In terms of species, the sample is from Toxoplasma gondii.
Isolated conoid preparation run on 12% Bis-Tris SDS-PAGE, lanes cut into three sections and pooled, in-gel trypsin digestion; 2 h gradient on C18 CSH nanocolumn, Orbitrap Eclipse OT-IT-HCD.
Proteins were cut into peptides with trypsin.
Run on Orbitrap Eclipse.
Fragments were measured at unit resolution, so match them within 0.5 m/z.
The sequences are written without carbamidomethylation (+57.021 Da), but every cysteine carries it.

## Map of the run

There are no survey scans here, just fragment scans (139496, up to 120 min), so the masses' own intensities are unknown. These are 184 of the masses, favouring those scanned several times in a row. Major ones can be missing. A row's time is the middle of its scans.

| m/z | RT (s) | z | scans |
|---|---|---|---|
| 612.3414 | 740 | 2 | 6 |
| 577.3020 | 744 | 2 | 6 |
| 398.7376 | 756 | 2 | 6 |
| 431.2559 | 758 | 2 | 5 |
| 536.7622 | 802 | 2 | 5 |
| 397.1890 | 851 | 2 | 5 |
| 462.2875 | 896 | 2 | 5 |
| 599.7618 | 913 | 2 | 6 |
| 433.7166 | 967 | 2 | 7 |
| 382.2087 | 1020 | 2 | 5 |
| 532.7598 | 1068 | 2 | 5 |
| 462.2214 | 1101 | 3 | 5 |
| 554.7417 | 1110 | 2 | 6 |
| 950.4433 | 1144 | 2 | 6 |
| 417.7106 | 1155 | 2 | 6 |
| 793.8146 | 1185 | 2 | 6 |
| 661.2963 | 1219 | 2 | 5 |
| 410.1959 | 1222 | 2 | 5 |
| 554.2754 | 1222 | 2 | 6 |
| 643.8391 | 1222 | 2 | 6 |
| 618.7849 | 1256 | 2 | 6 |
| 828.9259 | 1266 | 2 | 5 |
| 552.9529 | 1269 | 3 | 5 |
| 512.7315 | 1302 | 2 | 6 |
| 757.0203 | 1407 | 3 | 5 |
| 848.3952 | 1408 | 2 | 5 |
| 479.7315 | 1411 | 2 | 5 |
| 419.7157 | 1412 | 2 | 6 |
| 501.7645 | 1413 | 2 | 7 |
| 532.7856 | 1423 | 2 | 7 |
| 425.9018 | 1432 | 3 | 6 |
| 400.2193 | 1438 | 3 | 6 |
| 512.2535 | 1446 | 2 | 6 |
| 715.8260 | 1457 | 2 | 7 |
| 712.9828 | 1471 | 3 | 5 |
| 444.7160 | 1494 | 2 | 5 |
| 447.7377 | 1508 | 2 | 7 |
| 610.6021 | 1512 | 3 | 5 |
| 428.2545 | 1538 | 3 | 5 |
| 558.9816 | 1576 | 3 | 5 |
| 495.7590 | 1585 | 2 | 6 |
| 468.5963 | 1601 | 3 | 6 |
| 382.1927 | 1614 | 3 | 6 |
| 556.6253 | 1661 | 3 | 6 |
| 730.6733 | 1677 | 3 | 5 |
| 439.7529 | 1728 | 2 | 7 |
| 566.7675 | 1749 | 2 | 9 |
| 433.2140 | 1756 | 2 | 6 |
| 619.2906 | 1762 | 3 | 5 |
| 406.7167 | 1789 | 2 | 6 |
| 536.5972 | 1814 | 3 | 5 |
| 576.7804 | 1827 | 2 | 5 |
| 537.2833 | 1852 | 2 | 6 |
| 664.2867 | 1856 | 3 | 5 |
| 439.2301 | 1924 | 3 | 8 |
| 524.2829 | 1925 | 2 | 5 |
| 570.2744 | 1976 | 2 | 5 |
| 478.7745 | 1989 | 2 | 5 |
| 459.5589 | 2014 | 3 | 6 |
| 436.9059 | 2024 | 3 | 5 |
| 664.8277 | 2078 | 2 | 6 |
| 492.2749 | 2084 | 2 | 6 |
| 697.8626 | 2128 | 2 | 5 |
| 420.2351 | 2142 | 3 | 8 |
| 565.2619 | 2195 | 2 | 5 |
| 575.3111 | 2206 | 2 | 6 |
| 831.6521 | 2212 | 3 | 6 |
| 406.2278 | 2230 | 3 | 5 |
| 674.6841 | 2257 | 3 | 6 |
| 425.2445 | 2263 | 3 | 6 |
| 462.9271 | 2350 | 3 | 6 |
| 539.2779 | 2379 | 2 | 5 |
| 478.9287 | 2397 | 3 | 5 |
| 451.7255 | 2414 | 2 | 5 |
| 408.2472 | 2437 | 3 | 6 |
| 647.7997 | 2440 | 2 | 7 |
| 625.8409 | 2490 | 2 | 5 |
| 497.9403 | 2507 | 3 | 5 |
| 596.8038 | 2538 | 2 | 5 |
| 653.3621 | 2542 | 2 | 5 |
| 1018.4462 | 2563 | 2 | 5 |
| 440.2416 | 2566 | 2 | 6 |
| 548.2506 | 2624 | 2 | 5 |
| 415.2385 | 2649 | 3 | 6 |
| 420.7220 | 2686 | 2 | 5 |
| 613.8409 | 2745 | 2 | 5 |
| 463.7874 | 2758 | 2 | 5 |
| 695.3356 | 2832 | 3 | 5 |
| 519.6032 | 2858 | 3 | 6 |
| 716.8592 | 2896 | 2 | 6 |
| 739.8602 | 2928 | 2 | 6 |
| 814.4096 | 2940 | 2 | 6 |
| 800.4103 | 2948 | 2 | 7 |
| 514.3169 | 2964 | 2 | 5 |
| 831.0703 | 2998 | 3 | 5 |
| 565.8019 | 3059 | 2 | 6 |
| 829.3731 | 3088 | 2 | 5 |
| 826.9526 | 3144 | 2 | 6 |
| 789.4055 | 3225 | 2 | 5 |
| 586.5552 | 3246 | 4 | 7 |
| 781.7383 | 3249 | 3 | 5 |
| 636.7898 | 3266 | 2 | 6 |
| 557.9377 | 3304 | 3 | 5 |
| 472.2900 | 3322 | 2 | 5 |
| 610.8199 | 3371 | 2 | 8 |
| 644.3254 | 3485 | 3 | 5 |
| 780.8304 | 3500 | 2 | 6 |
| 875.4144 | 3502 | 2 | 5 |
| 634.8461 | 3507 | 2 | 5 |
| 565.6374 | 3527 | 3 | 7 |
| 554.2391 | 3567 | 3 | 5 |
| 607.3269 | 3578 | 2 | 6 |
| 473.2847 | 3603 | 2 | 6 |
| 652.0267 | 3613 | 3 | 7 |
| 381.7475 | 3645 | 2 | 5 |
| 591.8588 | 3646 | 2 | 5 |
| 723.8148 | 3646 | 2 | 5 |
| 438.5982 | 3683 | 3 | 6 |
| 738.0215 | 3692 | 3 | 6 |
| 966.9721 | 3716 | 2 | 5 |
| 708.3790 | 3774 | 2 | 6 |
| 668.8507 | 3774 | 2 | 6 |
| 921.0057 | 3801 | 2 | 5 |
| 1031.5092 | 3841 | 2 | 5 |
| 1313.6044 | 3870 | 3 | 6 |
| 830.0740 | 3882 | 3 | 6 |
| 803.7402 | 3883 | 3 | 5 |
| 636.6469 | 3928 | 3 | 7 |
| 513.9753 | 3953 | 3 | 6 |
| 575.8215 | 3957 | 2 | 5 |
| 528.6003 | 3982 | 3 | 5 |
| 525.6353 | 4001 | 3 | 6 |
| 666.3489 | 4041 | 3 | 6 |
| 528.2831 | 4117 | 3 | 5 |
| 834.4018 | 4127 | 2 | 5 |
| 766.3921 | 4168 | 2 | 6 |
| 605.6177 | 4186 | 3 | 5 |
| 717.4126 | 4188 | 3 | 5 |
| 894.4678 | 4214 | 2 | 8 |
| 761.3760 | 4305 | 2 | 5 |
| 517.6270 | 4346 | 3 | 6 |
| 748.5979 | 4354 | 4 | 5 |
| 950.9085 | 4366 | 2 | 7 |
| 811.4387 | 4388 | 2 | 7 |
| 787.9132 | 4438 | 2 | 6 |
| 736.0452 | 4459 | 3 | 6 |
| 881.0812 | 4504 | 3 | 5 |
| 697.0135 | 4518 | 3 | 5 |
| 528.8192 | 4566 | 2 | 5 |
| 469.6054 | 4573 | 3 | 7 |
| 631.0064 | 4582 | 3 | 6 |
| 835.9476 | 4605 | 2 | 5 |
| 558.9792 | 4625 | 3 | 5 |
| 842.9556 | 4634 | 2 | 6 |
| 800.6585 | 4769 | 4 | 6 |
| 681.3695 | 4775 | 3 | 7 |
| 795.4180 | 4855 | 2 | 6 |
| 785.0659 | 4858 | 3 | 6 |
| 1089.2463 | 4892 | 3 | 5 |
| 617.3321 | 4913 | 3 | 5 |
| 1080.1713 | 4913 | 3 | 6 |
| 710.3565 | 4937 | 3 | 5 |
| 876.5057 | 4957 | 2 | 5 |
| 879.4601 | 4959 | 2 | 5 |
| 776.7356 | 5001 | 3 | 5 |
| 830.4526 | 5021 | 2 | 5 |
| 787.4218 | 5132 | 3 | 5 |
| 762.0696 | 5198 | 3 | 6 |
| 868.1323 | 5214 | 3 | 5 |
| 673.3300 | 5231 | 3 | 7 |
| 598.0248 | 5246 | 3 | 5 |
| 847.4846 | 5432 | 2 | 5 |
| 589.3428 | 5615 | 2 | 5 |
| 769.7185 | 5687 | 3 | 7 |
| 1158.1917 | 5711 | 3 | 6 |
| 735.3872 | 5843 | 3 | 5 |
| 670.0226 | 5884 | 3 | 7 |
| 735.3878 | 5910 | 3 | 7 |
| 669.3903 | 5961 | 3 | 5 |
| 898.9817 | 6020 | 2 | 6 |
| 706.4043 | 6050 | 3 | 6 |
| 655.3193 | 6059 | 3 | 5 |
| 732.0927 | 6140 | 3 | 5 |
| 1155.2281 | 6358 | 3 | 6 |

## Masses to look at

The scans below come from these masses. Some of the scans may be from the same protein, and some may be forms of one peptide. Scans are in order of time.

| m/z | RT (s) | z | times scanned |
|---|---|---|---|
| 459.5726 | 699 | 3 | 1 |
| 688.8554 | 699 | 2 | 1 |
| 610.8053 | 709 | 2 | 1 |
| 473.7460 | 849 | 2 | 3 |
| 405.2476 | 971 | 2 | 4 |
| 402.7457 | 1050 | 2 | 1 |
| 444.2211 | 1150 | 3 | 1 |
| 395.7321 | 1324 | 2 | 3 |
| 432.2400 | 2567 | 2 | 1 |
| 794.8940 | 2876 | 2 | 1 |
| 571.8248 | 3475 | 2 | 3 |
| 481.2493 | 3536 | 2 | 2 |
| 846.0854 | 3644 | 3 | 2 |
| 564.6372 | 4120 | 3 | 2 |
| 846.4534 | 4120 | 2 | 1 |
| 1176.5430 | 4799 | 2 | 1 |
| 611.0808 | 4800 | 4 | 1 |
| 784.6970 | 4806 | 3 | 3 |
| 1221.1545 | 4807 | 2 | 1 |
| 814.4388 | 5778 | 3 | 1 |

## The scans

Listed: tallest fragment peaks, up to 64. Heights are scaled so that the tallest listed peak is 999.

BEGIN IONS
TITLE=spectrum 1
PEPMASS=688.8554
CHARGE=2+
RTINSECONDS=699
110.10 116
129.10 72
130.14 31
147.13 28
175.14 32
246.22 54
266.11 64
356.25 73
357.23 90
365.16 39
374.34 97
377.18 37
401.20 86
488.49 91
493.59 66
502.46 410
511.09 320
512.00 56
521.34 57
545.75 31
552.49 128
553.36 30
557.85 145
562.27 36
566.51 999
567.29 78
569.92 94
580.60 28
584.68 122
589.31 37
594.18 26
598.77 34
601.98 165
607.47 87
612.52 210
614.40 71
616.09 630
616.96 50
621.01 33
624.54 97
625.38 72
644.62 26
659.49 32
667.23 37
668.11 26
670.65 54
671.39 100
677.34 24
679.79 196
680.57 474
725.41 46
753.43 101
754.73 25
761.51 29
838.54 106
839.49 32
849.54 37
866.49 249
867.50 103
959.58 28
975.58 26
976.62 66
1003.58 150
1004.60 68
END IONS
Peaks accounted for: 147.13 = y1 +K, 246.22 = y2 +V, 374.34 = y3 +Q, 511.09 = y4 +H, 624.54 = y5 +L, 761.51 = y6 +H, 976.62 = y8 +TN, 401.20 = b3 +RED, 502.46 = b4 +T, 753.43 = b6 +NH, 866.49 = b7 +L, 1003.58 = b8 +H, 566.51 = b9^2+ +Q, 356.25 = y3-18, 357.23 = y3-17, 959.58 = y8-17, 601.98 = y10-18^2+, 849.54 = b7-17, 725.41 = a6, 838.54 = a7, 975.58 = a8, 616.09 = b10^2+ or b5, 679.79 = precursor-18^2+, 110.10 = imm. H, 512.00 = y4 isotope, 867.50 = b7 isotope, 1004.60 = b8 isotope
Sequences that fit:
  REDTNHLHQVK (confidence 0.99)

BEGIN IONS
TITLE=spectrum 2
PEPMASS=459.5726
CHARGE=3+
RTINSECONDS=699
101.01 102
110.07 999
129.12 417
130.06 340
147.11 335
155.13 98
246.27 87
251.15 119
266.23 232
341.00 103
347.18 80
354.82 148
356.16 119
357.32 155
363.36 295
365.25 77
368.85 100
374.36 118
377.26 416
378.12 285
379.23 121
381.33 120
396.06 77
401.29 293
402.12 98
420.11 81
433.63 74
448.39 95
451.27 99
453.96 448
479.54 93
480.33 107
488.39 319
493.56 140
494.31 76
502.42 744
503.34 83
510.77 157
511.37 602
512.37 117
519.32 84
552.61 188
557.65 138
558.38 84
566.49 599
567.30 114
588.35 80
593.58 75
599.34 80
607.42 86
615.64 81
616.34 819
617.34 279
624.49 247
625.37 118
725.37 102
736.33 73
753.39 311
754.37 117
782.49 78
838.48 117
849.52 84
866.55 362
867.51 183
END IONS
Same neutral mass as scan 1, at another charge and at about the same time. Recurring here: scan 1's b6, b7, b9^2+, y1, y2, y3, y4 and y5.
Peaks accounted for: 147.11 = y1 +K, 246.27 = y2 +V, 374.36 = y3 +Q, 511.37 = y4 +H, 624.49 = y5 +L, 381.33 = y6^2+ +H, 401.29 = b3 +RED, 616.34 = b5 +TN, 753.39 = b6 +H, 377.26 = b6^2+, 866.55 = b7 +L, 433.63 = b7^2+, 502.42 = b8^2+ +H, 566.49 = b9^2+ +Q, 357.32 = y3-17, 736.33 = b6-17, 588.35 = a5, 129.12 = a1 or y1-18, 453.96 = precursor-18^3+, 110.07 = imm. H, 402.12 = b3 isotope, 512.37 = y4 isotope, 617.34 = b5 isotope, 625.37 = y5 isotope, 754.37 = b6 isotope, 867.51 = b7 isotope
Sequences that fit:
  REDTNHLHQVK (confidence 0.99)

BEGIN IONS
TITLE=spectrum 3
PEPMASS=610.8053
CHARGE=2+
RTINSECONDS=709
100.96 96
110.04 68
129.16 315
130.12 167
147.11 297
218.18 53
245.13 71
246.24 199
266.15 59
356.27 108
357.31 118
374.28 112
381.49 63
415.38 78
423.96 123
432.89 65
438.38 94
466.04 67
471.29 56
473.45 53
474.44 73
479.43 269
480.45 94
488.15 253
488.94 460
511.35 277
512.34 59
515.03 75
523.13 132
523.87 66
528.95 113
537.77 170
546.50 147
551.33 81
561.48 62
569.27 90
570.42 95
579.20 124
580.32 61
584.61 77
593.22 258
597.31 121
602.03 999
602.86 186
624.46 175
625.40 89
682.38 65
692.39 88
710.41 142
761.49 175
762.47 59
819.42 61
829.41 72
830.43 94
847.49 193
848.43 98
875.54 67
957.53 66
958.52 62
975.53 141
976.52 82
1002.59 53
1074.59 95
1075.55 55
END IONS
Against scan 2, this peptide measures about 156.10 Da lighter. Shared peaks include that scan's y1, y2, y3, y4, y5 and y6^2+. Shifted by that mass: scan 2's b3 to 245.13 (b2 here), b6 to 597.31 (b5 here), b7 to 710.41 (b6 here).
Peaks accounted for: 147.11 = y1 +K, 246.24 = y2 +V, 374.28 = y3 +Q, 511.35 = y4 +H, 624.46 = y5 +L, 761.49 = y6 +H, 381.49 = y6^2+, 875.54 = y7 +N, 438.38 = y7^2+, 488.94 = y8^2+ +T, 546.50 = y9^2+ +D, 245.13 = b2 +ED, 597.31 = b5 +TNH, 710.41 = b6 +L, 847.49 = b7 +H, 975.53 = b8 +Q, 1074.59 = b9 +V, 129.16 = y1-18, 356.27 = y3-18, 357.31 = y3-17, 579.20 = b5-18, 692.39 = b6-18, 829.41 = b7-18, 830.43 = b7-17, 957.53 = b8-18, 569.27 = a5, 682.38 = a6, 819.42 = a7, 602.03 = precursor-18^2+, 110.04 = imm. H, 512.34 = y4 isotope, 625.40 = y5 isotope, 762.47 = y6 isotope, 848.43 = b7 isotope, 1075.55 = b9 isotope
Sequences that fit:
  EDTNHLHQVK (confidence 0.99)

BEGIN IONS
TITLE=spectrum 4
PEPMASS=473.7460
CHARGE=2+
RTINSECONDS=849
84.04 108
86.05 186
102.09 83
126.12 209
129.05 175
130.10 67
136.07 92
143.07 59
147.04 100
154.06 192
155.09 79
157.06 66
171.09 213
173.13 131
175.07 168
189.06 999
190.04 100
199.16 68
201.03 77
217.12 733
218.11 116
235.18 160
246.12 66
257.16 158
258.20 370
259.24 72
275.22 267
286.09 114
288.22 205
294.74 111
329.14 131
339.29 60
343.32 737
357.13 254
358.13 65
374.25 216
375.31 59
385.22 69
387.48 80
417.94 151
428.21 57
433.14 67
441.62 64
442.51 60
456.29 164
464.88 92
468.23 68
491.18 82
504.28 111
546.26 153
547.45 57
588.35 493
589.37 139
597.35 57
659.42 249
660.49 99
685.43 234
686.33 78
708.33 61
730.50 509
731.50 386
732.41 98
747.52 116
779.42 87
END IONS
Peaks accounted for: 147.04 = y1 +K, 275.22 = y2 +Q, 374.25 = y3 +V, 588.35 = y5 +DV, 294.74 = y5^2+, 659.42 = y6 +A, 730.50 = y7 +A, 217.12 = b2 +SE, 288.22 = b3 +A, 257.16 = y2-18, 258.20 = y2-17, 199.16 = b2-18, 189.06 = a2, 456.29 = y4-17 or b5-18, 464.88 = precursor-18^2+, 375.31 = y3 isotope, 589.37 = y5 isotope, 660.49 = y6 isotope
Sequences that fit:
  SEAADVVQK (confidence 0.99)

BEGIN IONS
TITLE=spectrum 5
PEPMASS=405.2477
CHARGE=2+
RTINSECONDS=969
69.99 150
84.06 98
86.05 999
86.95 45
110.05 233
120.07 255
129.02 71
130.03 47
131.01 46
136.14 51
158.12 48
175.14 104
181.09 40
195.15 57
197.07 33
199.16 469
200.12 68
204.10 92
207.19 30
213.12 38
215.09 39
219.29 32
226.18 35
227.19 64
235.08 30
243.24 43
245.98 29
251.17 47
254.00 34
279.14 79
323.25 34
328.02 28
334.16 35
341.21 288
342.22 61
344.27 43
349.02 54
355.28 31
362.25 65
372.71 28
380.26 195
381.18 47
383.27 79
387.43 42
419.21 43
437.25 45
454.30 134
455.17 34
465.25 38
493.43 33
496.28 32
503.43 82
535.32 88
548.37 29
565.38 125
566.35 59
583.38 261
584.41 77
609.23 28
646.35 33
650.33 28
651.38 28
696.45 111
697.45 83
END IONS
Peaks accounted for: -
Sequences that fit: unknown

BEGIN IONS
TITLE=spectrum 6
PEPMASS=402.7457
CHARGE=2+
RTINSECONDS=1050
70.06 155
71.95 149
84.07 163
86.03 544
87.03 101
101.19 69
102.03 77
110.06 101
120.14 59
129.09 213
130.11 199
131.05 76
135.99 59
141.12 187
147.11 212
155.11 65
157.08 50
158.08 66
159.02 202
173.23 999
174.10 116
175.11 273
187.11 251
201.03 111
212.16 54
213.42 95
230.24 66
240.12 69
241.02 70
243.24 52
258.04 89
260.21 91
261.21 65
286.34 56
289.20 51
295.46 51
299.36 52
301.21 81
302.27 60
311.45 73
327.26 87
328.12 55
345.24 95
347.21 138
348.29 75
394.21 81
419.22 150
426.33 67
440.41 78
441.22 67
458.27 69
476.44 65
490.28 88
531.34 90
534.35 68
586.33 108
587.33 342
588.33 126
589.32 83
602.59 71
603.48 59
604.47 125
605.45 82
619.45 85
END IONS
Peaks accounted for: -
Sequences that fit: unidentified

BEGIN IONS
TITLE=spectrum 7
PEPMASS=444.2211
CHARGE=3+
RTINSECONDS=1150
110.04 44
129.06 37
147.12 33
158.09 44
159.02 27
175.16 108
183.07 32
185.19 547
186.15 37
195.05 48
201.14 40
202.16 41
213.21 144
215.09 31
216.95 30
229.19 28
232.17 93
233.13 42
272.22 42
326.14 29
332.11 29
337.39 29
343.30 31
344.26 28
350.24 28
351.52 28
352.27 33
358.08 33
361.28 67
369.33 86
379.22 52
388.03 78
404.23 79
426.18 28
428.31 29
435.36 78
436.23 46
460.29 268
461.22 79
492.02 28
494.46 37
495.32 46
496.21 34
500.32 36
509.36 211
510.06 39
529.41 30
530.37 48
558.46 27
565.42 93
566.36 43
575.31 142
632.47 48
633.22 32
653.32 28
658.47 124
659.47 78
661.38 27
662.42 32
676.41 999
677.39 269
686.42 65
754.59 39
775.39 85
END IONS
Peaks accounted for: 175.16 = y1 +R, 361.28 = y2 +W, 229.19 = b2 +LD, 358.08 = b3 +E, 495.32 = b4 +H, 201.14 = a2, 110.04 = imm. H
Sequences that fit:
  LDEHRGNFWR via the M+1 peak (confidence 0.85)

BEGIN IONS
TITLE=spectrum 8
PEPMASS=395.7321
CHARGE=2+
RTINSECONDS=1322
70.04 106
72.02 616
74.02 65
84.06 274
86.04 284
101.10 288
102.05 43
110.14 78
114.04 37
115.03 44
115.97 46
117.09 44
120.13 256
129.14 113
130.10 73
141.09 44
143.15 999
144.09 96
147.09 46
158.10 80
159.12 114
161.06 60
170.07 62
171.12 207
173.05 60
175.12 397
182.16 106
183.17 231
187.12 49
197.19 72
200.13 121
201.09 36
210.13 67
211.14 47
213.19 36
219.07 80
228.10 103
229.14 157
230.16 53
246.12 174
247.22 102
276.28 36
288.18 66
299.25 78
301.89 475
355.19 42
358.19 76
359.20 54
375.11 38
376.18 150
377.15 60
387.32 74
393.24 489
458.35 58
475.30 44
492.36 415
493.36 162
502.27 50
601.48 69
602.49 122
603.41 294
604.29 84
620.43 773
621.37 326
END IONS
Peaks accounted for: 175.12 = y1 +R, 246.12 = y2 +A, 393.24 = y3 +F, 492.36 = y4 +V, 620.43 = y5 +Q, 171.12 = b2 +AV, 299.25 = b3 +Q, 158.10 = y1-17, 228.10 = y2-18, 229.14 = y2-17, 376.18 = y3-17, 475.30 = y4-17, 143.15 = a2, 72.02 = imm. V, 120.13 = imm. F, 493.36 = y4 isotope, 621.37 = y5 isotope
Sequences that fit:
  AVQVFAR (confidence 0.99)

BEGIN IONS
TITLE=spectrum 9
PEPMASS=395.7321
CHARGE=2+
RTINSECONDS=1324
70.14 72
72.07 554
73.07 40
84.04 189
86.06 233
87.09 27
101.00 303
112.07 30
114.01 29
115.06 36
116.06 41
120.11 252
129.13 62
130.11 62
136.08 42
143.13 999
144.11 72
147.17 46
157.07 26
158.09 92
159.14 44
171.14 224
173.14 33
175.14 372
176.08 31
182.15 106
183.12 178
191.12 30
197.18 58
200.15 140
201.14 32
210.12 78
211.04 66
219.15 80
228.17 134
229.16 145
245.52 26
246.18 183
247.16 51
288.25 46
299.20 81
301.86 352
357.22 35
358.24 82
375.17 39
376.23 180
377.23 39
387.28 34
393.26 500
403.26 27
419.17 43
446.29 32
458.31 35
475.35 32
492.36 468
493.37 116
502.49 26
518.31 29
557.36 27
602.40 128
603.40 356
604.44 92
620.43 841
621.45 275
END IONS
The same precursor as scan 8 and at about the same time. Shared peaks include that scan's b2, b3, y1, y2, y3, y4 and y5.
Peaks accounted for: 175.14 = y1 +R, 246.18 = y2 +A, 393.26 = y3 +F, 492.36 = y4 +V, 620.43 = y5 +Q, 171.14 = b2 +AV, 299.20 = b3 +Q, 158.09 = y1-17, 228.17 = y2-18, 229.16 = y2-17, 376.23 = y3-17, 475.35 = y4-17, 602.40 = y5-18, 603.40 = y5-17, 143.13 = a2, 72.07 = imm. V, 120.11 = imm. F, 377.23 = y3-17 isotope, 493.37 = y4 isotope, 604.44 = y5-17 isotope, 621.45 = y5 isotope
Sequences that fit:
  AVQVFAR (confidence 0.99)

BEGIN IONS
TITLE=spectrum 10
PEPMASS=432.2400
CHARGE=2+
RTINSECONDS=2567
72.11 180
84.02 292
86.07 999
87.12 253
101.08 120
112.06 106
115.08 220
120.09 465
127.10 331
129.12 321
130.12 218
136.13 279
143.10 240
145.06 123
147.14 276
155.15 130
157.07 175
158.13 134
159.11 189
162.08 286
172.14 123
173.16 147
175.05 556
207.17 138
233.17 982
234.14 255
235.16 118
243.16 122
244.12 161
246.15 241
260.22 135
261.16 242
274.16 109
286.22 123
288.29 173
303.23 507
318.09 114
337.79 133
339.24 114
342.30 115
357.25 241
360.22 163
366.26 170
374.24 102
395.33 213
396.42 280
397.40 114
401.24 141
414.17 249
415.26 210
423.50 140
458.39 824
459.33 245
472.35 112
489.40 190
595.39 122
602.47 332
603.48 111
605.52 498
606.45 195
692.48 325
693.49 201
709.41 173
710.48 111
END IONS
Peaks accounted for: 175.05 = y1 +R, 288.29 = y2 +L, 401.24 = y3 +L, 458.39 = y4 +G, 605.52 = y5 +F, 303.23 = y5^2+, 692.48 = y6 +S, 115.08 = b2 +GG, 172.14 = b3 +G, 423.50 = precursor-18^2+, 86.07 = imm. L/I, 120.09 = imm. F, 459.33 = y4 isotope, 606.45 = y5 isotope
Sequences that fit:
  GGGSFGLLR (confidence 0.95)

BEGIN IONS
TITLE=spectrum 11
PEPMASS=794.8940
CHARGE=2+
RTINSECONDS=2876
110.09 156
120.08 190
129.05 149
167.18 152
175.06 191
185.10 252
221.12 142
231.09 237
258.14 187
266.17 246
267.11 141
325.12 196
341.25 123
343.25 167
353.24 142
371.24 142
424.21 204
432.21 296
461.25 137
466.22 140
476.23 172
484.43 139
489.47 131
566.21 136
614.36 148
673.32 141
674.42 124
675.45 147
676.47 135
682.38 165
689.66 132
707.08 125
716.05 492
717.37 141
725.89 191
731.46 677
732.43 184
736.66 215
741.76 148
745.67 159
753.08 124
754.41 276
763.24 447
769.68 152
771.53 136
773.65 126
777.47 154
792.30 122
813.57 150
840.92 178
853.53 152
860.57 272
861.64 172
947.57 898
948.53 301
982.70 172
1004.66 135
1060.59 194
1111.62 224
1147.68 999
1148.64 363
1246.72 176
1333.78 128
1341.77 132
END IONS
Peaks accounted for: 175.06 = y1 +R, 432.21 = y4 +GLS, 731.46 = y7 +PSD, 860.57 = y8 +E, 947.57 = y9 +S, 1060.59 = y10 +L, 1147.68 = y11 +S, 1246.72 = y12 +V, 1333.78 = y13 +S, 716.05 = y14^2+ +P, 343.25 = b4, 424.21 = b5-18, 614.36 = a7, 732.43 = y7 isotope, 861.64 = y8 isotope, 948.53 = y9 isotope, 1148.64 = y11 isotope
Sequences that fit:
  ASPSVSLSEPSDGLSR (confidence 0.99)

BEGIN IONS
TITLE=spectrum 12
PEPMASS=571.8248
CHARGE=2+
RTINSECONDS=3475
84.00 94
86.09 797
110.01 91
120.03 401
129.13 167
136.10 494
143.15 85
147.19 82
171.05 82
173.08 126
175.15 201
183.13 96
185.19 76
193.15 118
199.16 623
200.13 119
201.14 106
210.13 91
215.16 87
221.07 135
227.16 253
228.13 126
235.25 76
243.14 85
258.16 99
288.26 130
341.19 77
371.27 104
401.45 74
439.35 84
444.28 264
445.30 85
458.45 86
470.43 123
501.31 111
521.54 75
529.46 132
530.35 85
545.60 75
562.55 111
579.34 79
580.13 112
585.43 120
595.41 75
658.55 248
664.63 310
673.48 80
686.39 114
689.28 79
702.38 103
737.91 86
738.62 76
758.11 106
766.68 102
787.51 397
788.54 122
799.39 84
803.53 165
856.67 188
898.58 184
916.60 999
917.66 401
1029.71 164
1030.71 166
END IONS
Peaks accounted for: 175.15 = y1 +R, 288.26 = y2 +L, 401.45 = y3 +L, 529.46 = y4 +Q, 658.55 = y5 +E, 787.51 = y6 +E, 916.60 = y7 +E, 1029.71 = y8 +L, 227.16 = b2 +LL, 898.58 = y7-18, 199.16 = a2, 788.54 = y6 isotope, 917.66 = y7 isotope
Sequences that fit:
  LLEEEQLLR (confidence 0.99)

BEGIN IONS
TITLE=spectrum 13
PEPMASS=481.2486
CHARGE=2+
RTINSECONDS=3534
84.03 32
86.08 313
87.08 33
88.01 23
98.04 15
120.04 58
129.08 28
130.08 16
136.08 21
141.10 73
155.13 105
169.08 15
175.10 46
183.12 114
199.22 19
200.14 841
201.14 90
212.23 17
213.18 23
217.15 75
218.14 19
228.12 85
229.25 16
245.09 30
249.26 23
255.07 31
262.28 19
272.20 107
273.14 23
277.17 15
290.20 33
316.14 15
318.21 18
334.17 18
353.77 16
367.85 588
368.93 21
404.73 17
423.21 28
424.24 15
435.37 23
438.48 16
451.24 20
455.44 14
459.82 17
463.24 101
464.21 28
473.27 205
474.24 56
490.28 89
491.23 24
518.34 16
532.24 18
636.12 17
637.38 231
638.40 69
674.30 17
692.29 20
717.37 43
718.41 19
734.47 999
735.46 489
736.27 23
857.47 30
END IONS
Peaks accounted for: -
Sequences that fit: unassigned

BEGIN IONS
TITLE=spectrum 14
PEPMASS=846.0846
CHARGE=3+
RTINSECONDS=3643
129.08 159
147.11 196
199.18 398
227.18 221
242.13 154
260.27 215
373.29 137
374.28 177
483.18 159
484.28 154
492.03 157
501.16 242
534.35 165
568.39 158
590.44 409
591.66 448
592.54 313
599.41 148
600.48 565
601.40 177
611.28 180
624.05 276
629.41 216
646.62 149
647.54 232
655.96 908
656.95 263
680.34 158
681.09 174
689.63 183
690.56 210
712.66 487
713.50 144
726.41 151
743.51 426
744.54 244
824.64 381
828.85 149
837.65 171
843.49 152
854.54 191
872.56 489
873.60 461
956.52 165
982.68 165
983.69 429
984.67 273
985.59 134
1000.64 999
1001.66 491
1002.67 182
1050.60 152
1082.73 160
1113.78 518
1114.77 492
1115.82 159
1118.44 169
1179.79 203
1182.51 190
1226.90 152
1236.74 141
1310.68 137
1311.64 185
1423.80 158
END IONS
Peaks accounted for: 147.11 = y1 +K, 260.27 = y2 +L, 373.29 = y3 +L, 629.41 = y5 +QQ, 743.51 = y6 +N, 872.56 = y7 +E, 1000.64 = y8 +Q, 1113.78 = y9 +I, 1226.90 = y10 +L, 227.18 = b2 +LL, 374.28 = b3 +M[+15.9949], 534.35 = b8^2+, 1182.51 = b9 +D, 591.66 = b9^2+, 1310.68 = b10 +Q, 655.96 = b10^2+, 1423.80 = b11 +L, 712.66 = b11^2+, 1082.73 = b17^2+, 129.08 = y1-18, 854.54 = y7-18, 982.68 = y8-18, 199.18 = a2, 726.41 = y6-17 or y12-18^2+, 744.54 = y6 isotope, 1001.66 = y8 isotope
Sequences that fit:
  LLM[+15.9949]KEEM[+15.9949]CDQLIQENQQLLK (confidence 0.99)

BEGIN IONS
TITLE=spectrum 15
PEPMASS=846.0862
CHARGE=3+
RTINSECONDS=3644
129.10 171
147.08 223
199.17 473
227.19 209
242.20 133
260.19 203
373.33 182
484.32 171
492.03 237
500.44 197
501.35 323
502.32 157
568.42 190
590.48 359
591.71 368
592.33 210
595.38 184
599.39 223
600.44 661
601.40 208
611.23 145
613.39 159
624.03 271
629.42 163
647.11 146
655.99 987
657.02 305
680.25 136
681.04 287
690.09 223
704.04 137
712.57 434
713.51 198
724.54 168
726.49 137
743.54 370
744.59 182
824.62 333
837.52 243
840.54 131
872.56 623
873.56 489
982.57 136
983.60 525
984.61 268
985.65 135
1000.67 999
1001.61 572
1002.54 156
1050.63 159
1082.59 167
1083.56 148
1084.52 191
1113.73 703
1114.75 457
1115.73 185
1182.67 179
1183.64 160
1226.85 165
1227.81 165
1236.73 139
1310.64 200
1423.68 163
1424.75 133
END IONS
Same precursor as scan 14 and at about the same time. The peaks in common include scan 14's y2, y3, y5, y6, y7, y8, y9 and y10.
Peaks accounted for: 147.08 = y1 +K, 260.19 = y2 +L, 373.33 = y3 +L, 501.35 = y4 +Q, 629.42 = y5 +Q, 743.54 = y6 +N, 872.56 = y7 +E, 1000.67 = y8 +Q, 1113.73 = y9 +I, 1226.85 = y10 +L, 227.19 = b2 +LL, 1182.67 = b9, 591.71 = b9^2+, 1310.64 = b10 +Q, 655.99 = b10^2+, 1423.68 = b11 +L, 712.57 = b11^2+, 129.10 = y1-18, 982.57 = y8-18, 983.60 = y8-17, 613.39 = b5-18, 199.17 = a2, 484.32 = b4-18 or y4-17, 726.49 = y6-17 or y12-18^2+, 840.54 = precursor-18^3+, 744.59 = y6 isotope, 984.61 = y8-17 isotope, 1001.61 = y8 isotope, 1114.75 = y9 isotope, 1183.64 = b9 isotope, 1424.75 = b11 isotope
Sequences that fit:
  LLM[+15.9949]KEEM[+15.9949]CDQLIQENQQLLK (confidence 0.99)

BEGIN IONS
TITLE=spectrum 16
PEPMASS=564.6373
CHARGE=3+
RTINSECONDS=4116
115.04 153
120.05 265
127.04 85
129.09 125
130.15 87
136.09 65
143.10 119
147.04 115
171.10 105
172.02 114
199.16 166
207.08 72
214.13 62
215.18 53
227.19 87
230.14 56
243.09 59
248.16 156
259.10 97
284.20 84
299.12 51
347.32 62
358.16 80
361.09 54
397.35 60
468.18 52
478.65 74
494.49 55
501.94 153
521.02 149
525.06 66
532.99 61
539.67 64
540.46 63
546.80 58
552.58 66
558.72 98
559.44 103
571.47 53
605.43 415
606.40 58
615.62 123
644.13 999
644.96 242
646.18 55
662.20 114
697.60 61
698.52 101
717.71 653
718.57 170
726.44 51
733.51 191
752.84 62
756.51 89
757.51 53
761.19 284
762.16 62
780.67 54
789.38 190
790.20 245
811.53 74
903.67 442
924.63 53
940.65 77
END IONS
Compared with scan 10, this peptide measures about 828.42 Da heavier. Shared peaks include scan 10's b2 and b3. Moved by the same mass, divided by the ion's charge: that scan's y5^2+ to 717.71 (y12^2+ here).
Peaks accounted for: 147.04 = y1 +K, 248.16 = y2 +T, 347.32 = y3 +V, 615.62 = y10^2+, 644.13 = y11^2+ +G, 717.71 = y12^2+ +F, 761.19 = y13^2+ +S, 789.38 = y14^2+ +G, 115.04 = b2 +GG, 172.02 = b3 +G, 259.10 = b4 +S, 129.09 = y1-18, 230.14 = y2-18, 120.05 = imm. F
Sequences that fit:
  GGGSFGLLREELEVTK (confidence 0.99)

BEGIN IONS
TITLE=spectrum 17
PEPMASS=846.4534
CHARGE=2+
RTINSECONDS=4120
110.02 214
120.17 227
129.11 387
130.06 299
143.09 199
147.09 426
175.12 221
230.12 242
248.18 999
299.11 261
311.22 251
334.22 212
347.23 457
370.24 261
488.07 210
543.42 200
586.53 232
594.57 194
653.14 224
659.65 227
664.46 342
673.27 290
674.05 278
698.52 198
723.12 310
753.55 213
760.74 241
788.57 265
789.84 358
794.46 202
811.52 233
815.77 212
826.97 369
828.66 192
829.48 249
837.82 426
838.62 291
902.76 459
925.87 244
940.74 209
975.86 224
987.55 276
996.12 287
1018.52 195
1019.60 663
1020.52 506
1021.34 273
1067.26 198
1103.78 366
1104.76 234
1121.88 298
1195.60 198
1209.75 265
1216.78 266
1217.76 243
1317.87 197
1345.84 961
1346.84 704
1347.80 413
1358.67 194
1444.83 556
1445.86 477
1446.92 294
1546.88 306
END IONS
The same neutral mass as scan 16, in a different charge state and at about the same time. Shared peaks include scan 16's y1, y2, y3 and y14^2+.
Peaks accounted for: 147.09 = y1 +K, 248.18 = y2 +T, 347.23 = y3 +V, 789.84 = y14^2+, 488.07 = b10^2+, 1103.78 = b11 +E, 1216.78 = b12 +L, 1345.84 = b13 +E, 1444.83 = b14 +V, 723.12 = b14^2+, 129.11 = y1-18, 230.12 = y2-18, 829.48 = y7-18, 837.82 = precursor-18^2+, 120.17 = imm. F, 1104.76 = b11 isotope, 1217.76 = b12 isotope, 1346.84 = b13 isotope, 1445.86 = b14 isotope
Sequences that fit:
  GGGSFGLLREELEVTK (confidence 0.99)

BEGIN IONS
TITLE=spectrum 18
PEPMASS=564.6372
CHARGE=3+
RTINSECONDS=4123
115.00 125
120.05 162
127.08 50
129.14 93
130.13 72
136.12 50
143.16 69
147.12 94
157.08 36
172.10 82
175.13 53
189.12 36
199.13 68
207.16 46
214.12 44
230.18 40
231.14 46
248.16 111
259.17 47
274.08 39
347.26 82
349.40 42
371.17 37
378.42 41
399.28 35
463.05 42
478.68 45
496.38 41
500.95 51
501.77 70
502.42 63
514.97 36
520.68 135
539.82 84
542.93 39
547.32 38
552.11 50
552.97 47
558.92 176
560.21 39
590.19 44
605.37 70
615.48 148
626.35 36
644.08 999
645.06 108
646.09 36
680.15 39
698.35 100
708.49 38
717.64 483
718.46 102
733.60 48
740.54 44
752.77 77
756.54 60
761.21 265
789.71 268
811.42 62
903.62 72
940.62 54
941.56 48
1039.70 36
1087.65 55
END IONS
The same precursor as scan 16 and at about the same time. Shared peaks include that scan's y1, y2, y3, y10^2+, y11^2+, y12^2+, y13^2+ and y14^2+.
Peaks accounted for: 147.12 = y1 +K, 248.16 = y2 +T, 347.26 = y3 +V, 718.46 = y6 +ELE, 502.42 = y8^2+ +RE, 615.48 = y10^2+ +LL, 644.08 = y11^2+ +G, 717.64 = y12^2+ +F, 761.21 = y13^2+ +S, 789.71 = y14^2+ +G, 115.00 = b2 +GG, 172.10 = b3 +G, 259.17 = b4 +S, 129.14 = y1-18, 230.18 = y2-18, 120.05 = imm. F
Sequences that fit:
  GGGSFGLLREELEVTK (confidence 0.99)

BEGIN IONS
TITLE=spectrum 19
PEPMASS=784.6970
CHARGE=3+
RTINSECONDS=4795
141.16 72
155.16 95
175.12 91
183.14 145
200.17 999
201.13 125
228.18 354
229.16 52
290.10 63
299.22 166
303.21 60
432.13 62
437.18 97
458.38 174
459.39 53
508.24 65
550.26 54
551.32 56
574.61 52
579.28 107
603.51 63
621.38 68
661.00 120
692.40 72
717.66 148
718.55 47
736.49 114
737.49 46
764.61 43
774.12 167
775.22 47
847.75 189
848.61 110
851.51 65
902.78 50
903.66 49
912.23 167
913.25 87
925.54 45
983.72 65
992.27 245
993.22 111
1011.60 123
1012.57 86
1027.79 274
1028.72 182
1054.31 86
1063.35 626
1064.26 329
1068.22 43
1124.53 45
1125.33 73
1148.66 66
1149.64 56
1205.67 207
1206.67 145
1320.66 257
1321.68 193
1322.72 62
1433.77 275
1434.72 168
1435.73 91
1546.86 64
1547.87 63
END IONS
Peaks accounted for: 175.12 = y1 +R, 458.38 = y4 +ALV, 736.49 = y6 +YD, 851.51 = y7 +D, 1011.60 = y8 +C, 1148.66 = y9 +H, 1205.67 = y10 +G, 603.51 = y10^2+, 1320.66 = y11 +D, 661.00 = y11^2+, 1433.77 = y12 +I, 717.66 = y12^2+, 1546.86 = y13 +I, 774.12 = y13^2+, 847.75 = y14^2+ +F, 912.23 = y15^2+ +E, 992.27 = y16^2+ +C, 1027.79 = y17^2+ +A, 1063.35 = y18^2+ +A, 228.18 = b2 +NI, 299.22 = b3 +A, 200.17 = a2, 459.39 = y4 isotope, 737.49 = y6 isotope, 1012.57 = y8 isotope, 1149.64 = y9 isotope, 1206.67 = y10 isotope, 1321.68 = y11 isotope, 1434.72 = y12 isotope, 1547.87 = y13 isotope
Sequences that fit:
  NIAACEFIIDGHCDYDALVR (confidence 0.99)

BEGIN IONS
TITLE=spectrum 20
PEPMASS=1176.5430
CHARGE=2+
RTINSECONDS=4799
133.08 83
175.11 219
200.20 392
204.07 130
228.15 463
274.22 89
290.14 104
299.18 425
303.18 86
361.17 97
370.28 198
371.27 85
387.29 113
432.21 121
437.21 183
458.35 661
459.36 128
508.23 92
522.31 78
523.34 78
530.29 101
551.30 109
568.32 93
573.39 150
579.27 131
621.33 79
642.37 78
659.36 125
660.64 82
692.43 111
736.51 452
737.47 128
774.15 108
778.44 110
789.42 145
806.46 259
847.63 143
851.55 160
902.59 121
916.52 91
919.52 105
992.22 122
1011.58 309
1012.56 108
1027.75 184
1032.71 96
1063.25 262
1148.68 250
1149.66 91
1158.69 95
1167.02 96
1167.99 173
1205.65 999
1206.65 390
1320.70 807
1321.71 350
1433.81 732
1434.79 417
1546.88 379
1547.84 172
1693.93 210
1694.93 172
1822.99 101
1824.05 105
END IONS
The same neutral mass as scan 19, in a different charge state and at about the same time. Shared peaks include that scan's y11, y12, y13, y13^2+, y14^2+, y16^2+, y17^2+ and y18^2+.
Peaks accounted for: 175.11 = y1 +R, 274.22 = y2 +V, 387.29 = y3 +L, 458.35 = y4 +A, 573.39 = y5 +D, 736.51 = y6 +Y, 851.55 = y7 +D, 1011.58 = y8 +C, 1148.68 = y9 +H, 1205.65 = y10 +G, 1320.70 = y11 +D, 1433.81 = y12 +I, 1546.88 = y13 +I, 774.15 = y13^2+, 1693.93 = y14 +F, 847.63 = y14^2+, 1822.99 = y15 +E, 992.22 = y16^2+ +C, 1027.75 = y17^2+ +A, 1063.25 = y18^2+ +A, 228.15 = b2 +NI, 299.18 = b3 +A, 370.28 = b4 +A, 530.29 = b5 +C, 659.36 = b6 +E, 806.46 = b7 +F, 919.52 = b8 +I, 1032.71 = b9 +I, 642.37 = b6-17, 789.42 = b7-17, 902.59 = b8-17, 200.20 = a2, 778.44 = a7, 459.36 = y4 isotope, 737.47 = y6 isotope, 1012.56 = y8 isotope, 1149.66 = y9 isotope, 1206.65 = y10 isotope, 1321.71 = y11 isotope, 1434.79 = y12 isotope, 1547.84 = y13 isotope, 1694.93 = y14 isotope, 1824.05 = y15 isotope
Sequences that fit:
  NIAACEFIIDGHCDYDALVR (confidence 0.99)

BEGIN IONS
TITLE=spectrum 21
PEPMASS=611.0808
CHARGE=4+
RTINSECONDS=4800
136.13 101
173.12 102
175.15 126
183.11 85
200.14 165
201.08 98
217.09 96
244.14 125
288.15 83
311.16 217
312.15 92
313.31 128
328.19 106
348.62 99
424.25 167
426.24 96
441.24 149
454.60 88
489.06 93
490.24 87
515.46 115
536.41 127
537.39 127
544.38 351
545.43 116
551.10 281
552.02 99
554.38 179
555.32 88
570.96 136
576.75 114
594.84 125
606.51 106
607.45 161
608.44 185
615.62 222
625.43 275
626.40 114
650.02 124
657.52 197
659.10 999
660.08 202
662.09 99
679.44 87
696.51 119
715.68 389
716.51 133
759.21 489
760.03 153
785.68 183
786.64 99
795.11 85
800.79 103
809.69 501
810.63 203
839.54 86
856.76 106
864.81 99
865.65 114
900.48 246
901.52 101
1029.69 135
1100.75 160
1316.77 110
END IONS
Peaks accounted for: 175.15 = y1 +R, 544.38 = y5, 657.52 = y6 +L, 785.68 = y7 +Q, 900.48 = y8 +D, 1029.69 = y9 +E, 515.46 = y9^2+, 1100.75 = y10 +A, 551.10 = y10^2+, 615.62 = y11^2+ +E, 1316.77 = y12 +S, 659.10 = y12^2+, 715.68 = y13^2+ +L, 759.21 = y14^2+ +S, 809.69 = y15^2+ +T, 200.14 = b2 +QA, 328.19 = b3 +Q, 441.24 = b4 +L, 554.38 = b5 +L, 625.43 = b6 +A, 696.51 = b7 +A, 650.02 = y12-18^2+, 183.11 = b2-17, 311.16 = b3-17, 424.25 = b4-17, 536.41 = b5-18, 608.44 = b6-17, 679.44 = b7-17, 545.43 = y5 isotope, 555.32 = b5 isotope, 626.40 = b6 isotope, 786.64 = y7 isotope, 901.52 = y8 isotope
Sequences that fit:
  QAQLLAAQTSLSEAEDQLGALKR (confidence 0.99)

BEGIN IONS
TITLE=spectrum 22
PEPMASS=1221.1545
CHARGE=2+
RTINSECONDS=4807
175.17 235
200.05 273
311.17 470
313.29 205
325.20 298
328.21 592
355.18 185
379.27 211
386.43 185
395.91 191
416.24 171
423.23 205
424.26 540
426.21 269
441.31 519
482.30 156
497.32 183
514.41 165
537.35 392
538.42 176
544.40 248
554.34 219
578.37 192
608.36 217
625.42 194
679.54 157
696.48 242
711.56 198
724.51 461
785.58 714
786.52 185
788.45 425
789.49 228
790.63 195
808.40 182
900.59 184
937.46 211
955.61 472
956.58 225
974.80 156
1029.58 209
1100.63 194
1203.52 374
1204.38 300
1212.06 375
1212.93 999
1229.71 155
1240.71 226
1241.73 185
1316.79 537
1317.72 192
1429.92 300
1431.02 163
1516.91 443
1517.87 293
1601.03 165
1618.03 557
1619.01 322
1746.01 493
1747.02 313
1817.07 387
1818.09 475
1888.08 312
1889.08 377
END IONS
Same neutral mass as scan 21, at another charge and at about the same time. The peaks in common include that scan's b7, y1, y5, y7, y8, y9, y10 and y12.
Peaks accounted for: 175.17 = y1 +R, 544.40 = y5, 785.58 = y7 +QL, 900.59 = y8 +D, 1029.58 = y9 +E, 1100.63 = y10 +A, 1229.71 = y11 +E, 1316.79 = y12 +S, 1429.92 = y13 +L, 1516.91 = y14 +S, 1618.03 = y15 +T, 1746.01 = y16 +Q, 1817.07 = y17 +A, 1888.08 = y18 +A, 328.21 = b3 +QAQ, 441.31 = b4 +L, 554.34 = b5 +L, 625.42 = b6 +A, 696.48 = b7 +A, 311.17 = b3-17, 423.23 = b4-18, 424.26 = b4-17, 537.35 = b5-17, 608.36 = b6-17, 679.54 = b7-17, 1212.06 = precursor-18^2+, 538.42 = b5-17 isotope, 786.52 = y7 isotope, 1317.72 = y12 isotope, 1431.02 = y13 isotope, 1517.87 = y14 isotope, 1619.01 = y15 isotope, 1747.02 = y16 isotope, 1818.09 = y17 isotope, 1889.08 = y18 isotope
Sequences that fit:
  QAQLLAAQTSLSEAEDQLGALKR (confidence 0.99)

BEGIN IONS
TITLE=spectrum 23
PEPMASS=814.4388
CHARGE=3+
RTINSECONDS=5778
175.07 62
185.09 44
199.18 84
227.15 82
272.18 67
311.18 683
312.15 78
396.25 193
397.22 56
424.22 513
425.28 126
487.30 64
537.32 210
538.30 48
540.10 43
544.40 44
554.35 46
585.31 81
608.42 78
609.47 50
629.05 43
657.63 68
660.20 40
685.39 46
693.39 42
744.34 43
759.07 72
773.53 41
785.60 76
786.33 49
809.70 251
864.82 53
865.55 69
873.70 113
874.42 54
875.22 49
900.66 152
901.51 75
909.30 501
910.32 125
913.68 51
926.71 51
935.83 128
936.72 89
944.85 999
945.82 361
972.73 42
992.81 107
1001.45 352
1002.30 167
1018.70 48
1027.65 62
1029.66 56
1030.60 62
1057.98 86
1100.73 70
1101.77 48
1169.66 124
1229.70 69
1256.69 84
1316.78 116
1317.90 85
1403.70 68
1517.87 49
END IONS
Same neutral mass as scan 22, in a different charge state, but 16 min later. The peaks in common include that scan's y1, y5, y7, y8, y9, y10, y11 and y12.
Peaks accounted for: 175.07 = y1 +R, 487.30 = y4 +ALK, 544.40 = y5 +G, 657.63 = y6 +L, 785.60 = y7 +Q, 900.66 = y8 +D, 1029.66 = y9 +E, 1100.73 = y10 +A, 1229.70 = y11 +E, 1316.78 = y12 +S, 759.07 = y14^2+ +SL, 809.70 = y15^2+ +T, 540.10 = y15^3+, 873.70 = y16^2+ +Q, 909.30 = y17^2+ +A, 944.85 = y18^2+ +A, 1001.45 = y19^2+ +L, 1057.98 = y20^2+ +L, 554.35 = b5, 311.18 = b3-17, 424.22 = b4-17, 537.32 = b5-17, 608.42 = b6-17, 935.83 = y18-18^2+ or y18-17^2+, 425.28 = b4-17 isotope, 538.30 = b5-17 isotope, 901.51 = y8 isotope, 1101.77 = y10 isotope, 1317.90 = y12 isotope
Sequences that fit:
  QAQLLAAQTSLSEAEDQLGALKR (confidence 0.99)

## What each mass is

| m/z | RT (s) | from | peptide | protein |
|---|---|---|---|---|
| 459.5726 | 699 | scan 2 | REDTNHLHQVK | Uncharacterized protein (A0A7J6K1W3) |
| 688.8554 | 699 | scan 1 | REDTNHLHQVK | Uncharacterized protein (A0A7J6K1W3) |
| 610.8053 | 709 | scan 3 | EDTNHLHQVK | Uncharacterized protein (A0A7J6K1W3) |
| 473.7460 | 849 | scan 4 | SEAADVVQK | Uncharacterized protein (A0A7J6K1W3) |
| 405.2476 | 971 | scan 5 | unknown | - |
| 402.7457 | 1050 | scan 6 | unknown | - |
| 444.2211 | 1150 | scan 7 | LDEHRGNFWR via the M+1 peak | - |
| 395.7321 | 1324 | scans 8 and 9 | AVQVFAR | Uncharacterized protein (A0A7J6K1W3) |
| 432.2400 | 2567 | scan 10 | GGGSFGLLR | Uncharacterized protein (A0A7J6K1W3) |
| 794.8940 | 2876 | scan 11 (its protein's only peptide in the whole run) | ASPSVSLSEPSDGLSR | Uncharacterized protein (S8FDG7) (rests on one peptide) |
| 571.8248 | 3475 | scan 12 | LLEEEQLLR | Uncharacterized protein (A0A7J6K1W3) |
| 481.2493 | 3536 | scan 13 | unknown | - |
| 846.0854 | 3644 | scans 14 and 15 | LLM[+15.9949]KEEM[+15.9949]CDQLIQENQQLLK | Uncharacterized protein (A0A7J6K1W3) |
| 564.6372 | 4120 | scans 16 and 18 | GGGSFGLLREELEVTK | Uncharacterized protein (A0A7J6K1W3) |
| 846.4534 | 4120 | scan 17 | GGGSFGLLREELEVTK | Uncharacterized protein (A0A7J6K1W3) |
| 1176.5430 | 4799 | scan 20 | NIAACEFIIDGHCDYDALVR | Uncharacterized protein (A0A7J6K1W3) |
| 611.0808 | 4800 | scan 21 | QAQLLAAQTSLSEAEDQLGALKR | Uncharacterized protein (A0A7J6K1W3) |
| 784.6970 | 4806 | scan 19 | NIAACEFIIDGHCDYDALVR | Uncharacterized protein (A0A7J6K1W3) |
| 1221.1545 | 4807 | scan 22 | QAQLLAAQTSLSEAEDQLGALKR | Uncharacterized protein (A0A7J6K1W3) |
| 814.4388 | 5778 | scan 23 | QAQLLAAQTSLSEAEDQLGALKR | Uncharacterized protein (A0A7J6K1W3) |

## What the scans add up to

- Scans 1, 2, 3, 4, 8, 9, 10, 12, 14, 15, 16, 17, 18, 19, 20, 21, 22 and 23: 10 peptides of Uncharacterized protein (TGRH88_067820, A0A7J6K1W3). These scans cover residues 51-66, 69-88, 95-123, 144-166 and 195-221 of its 1082 residues.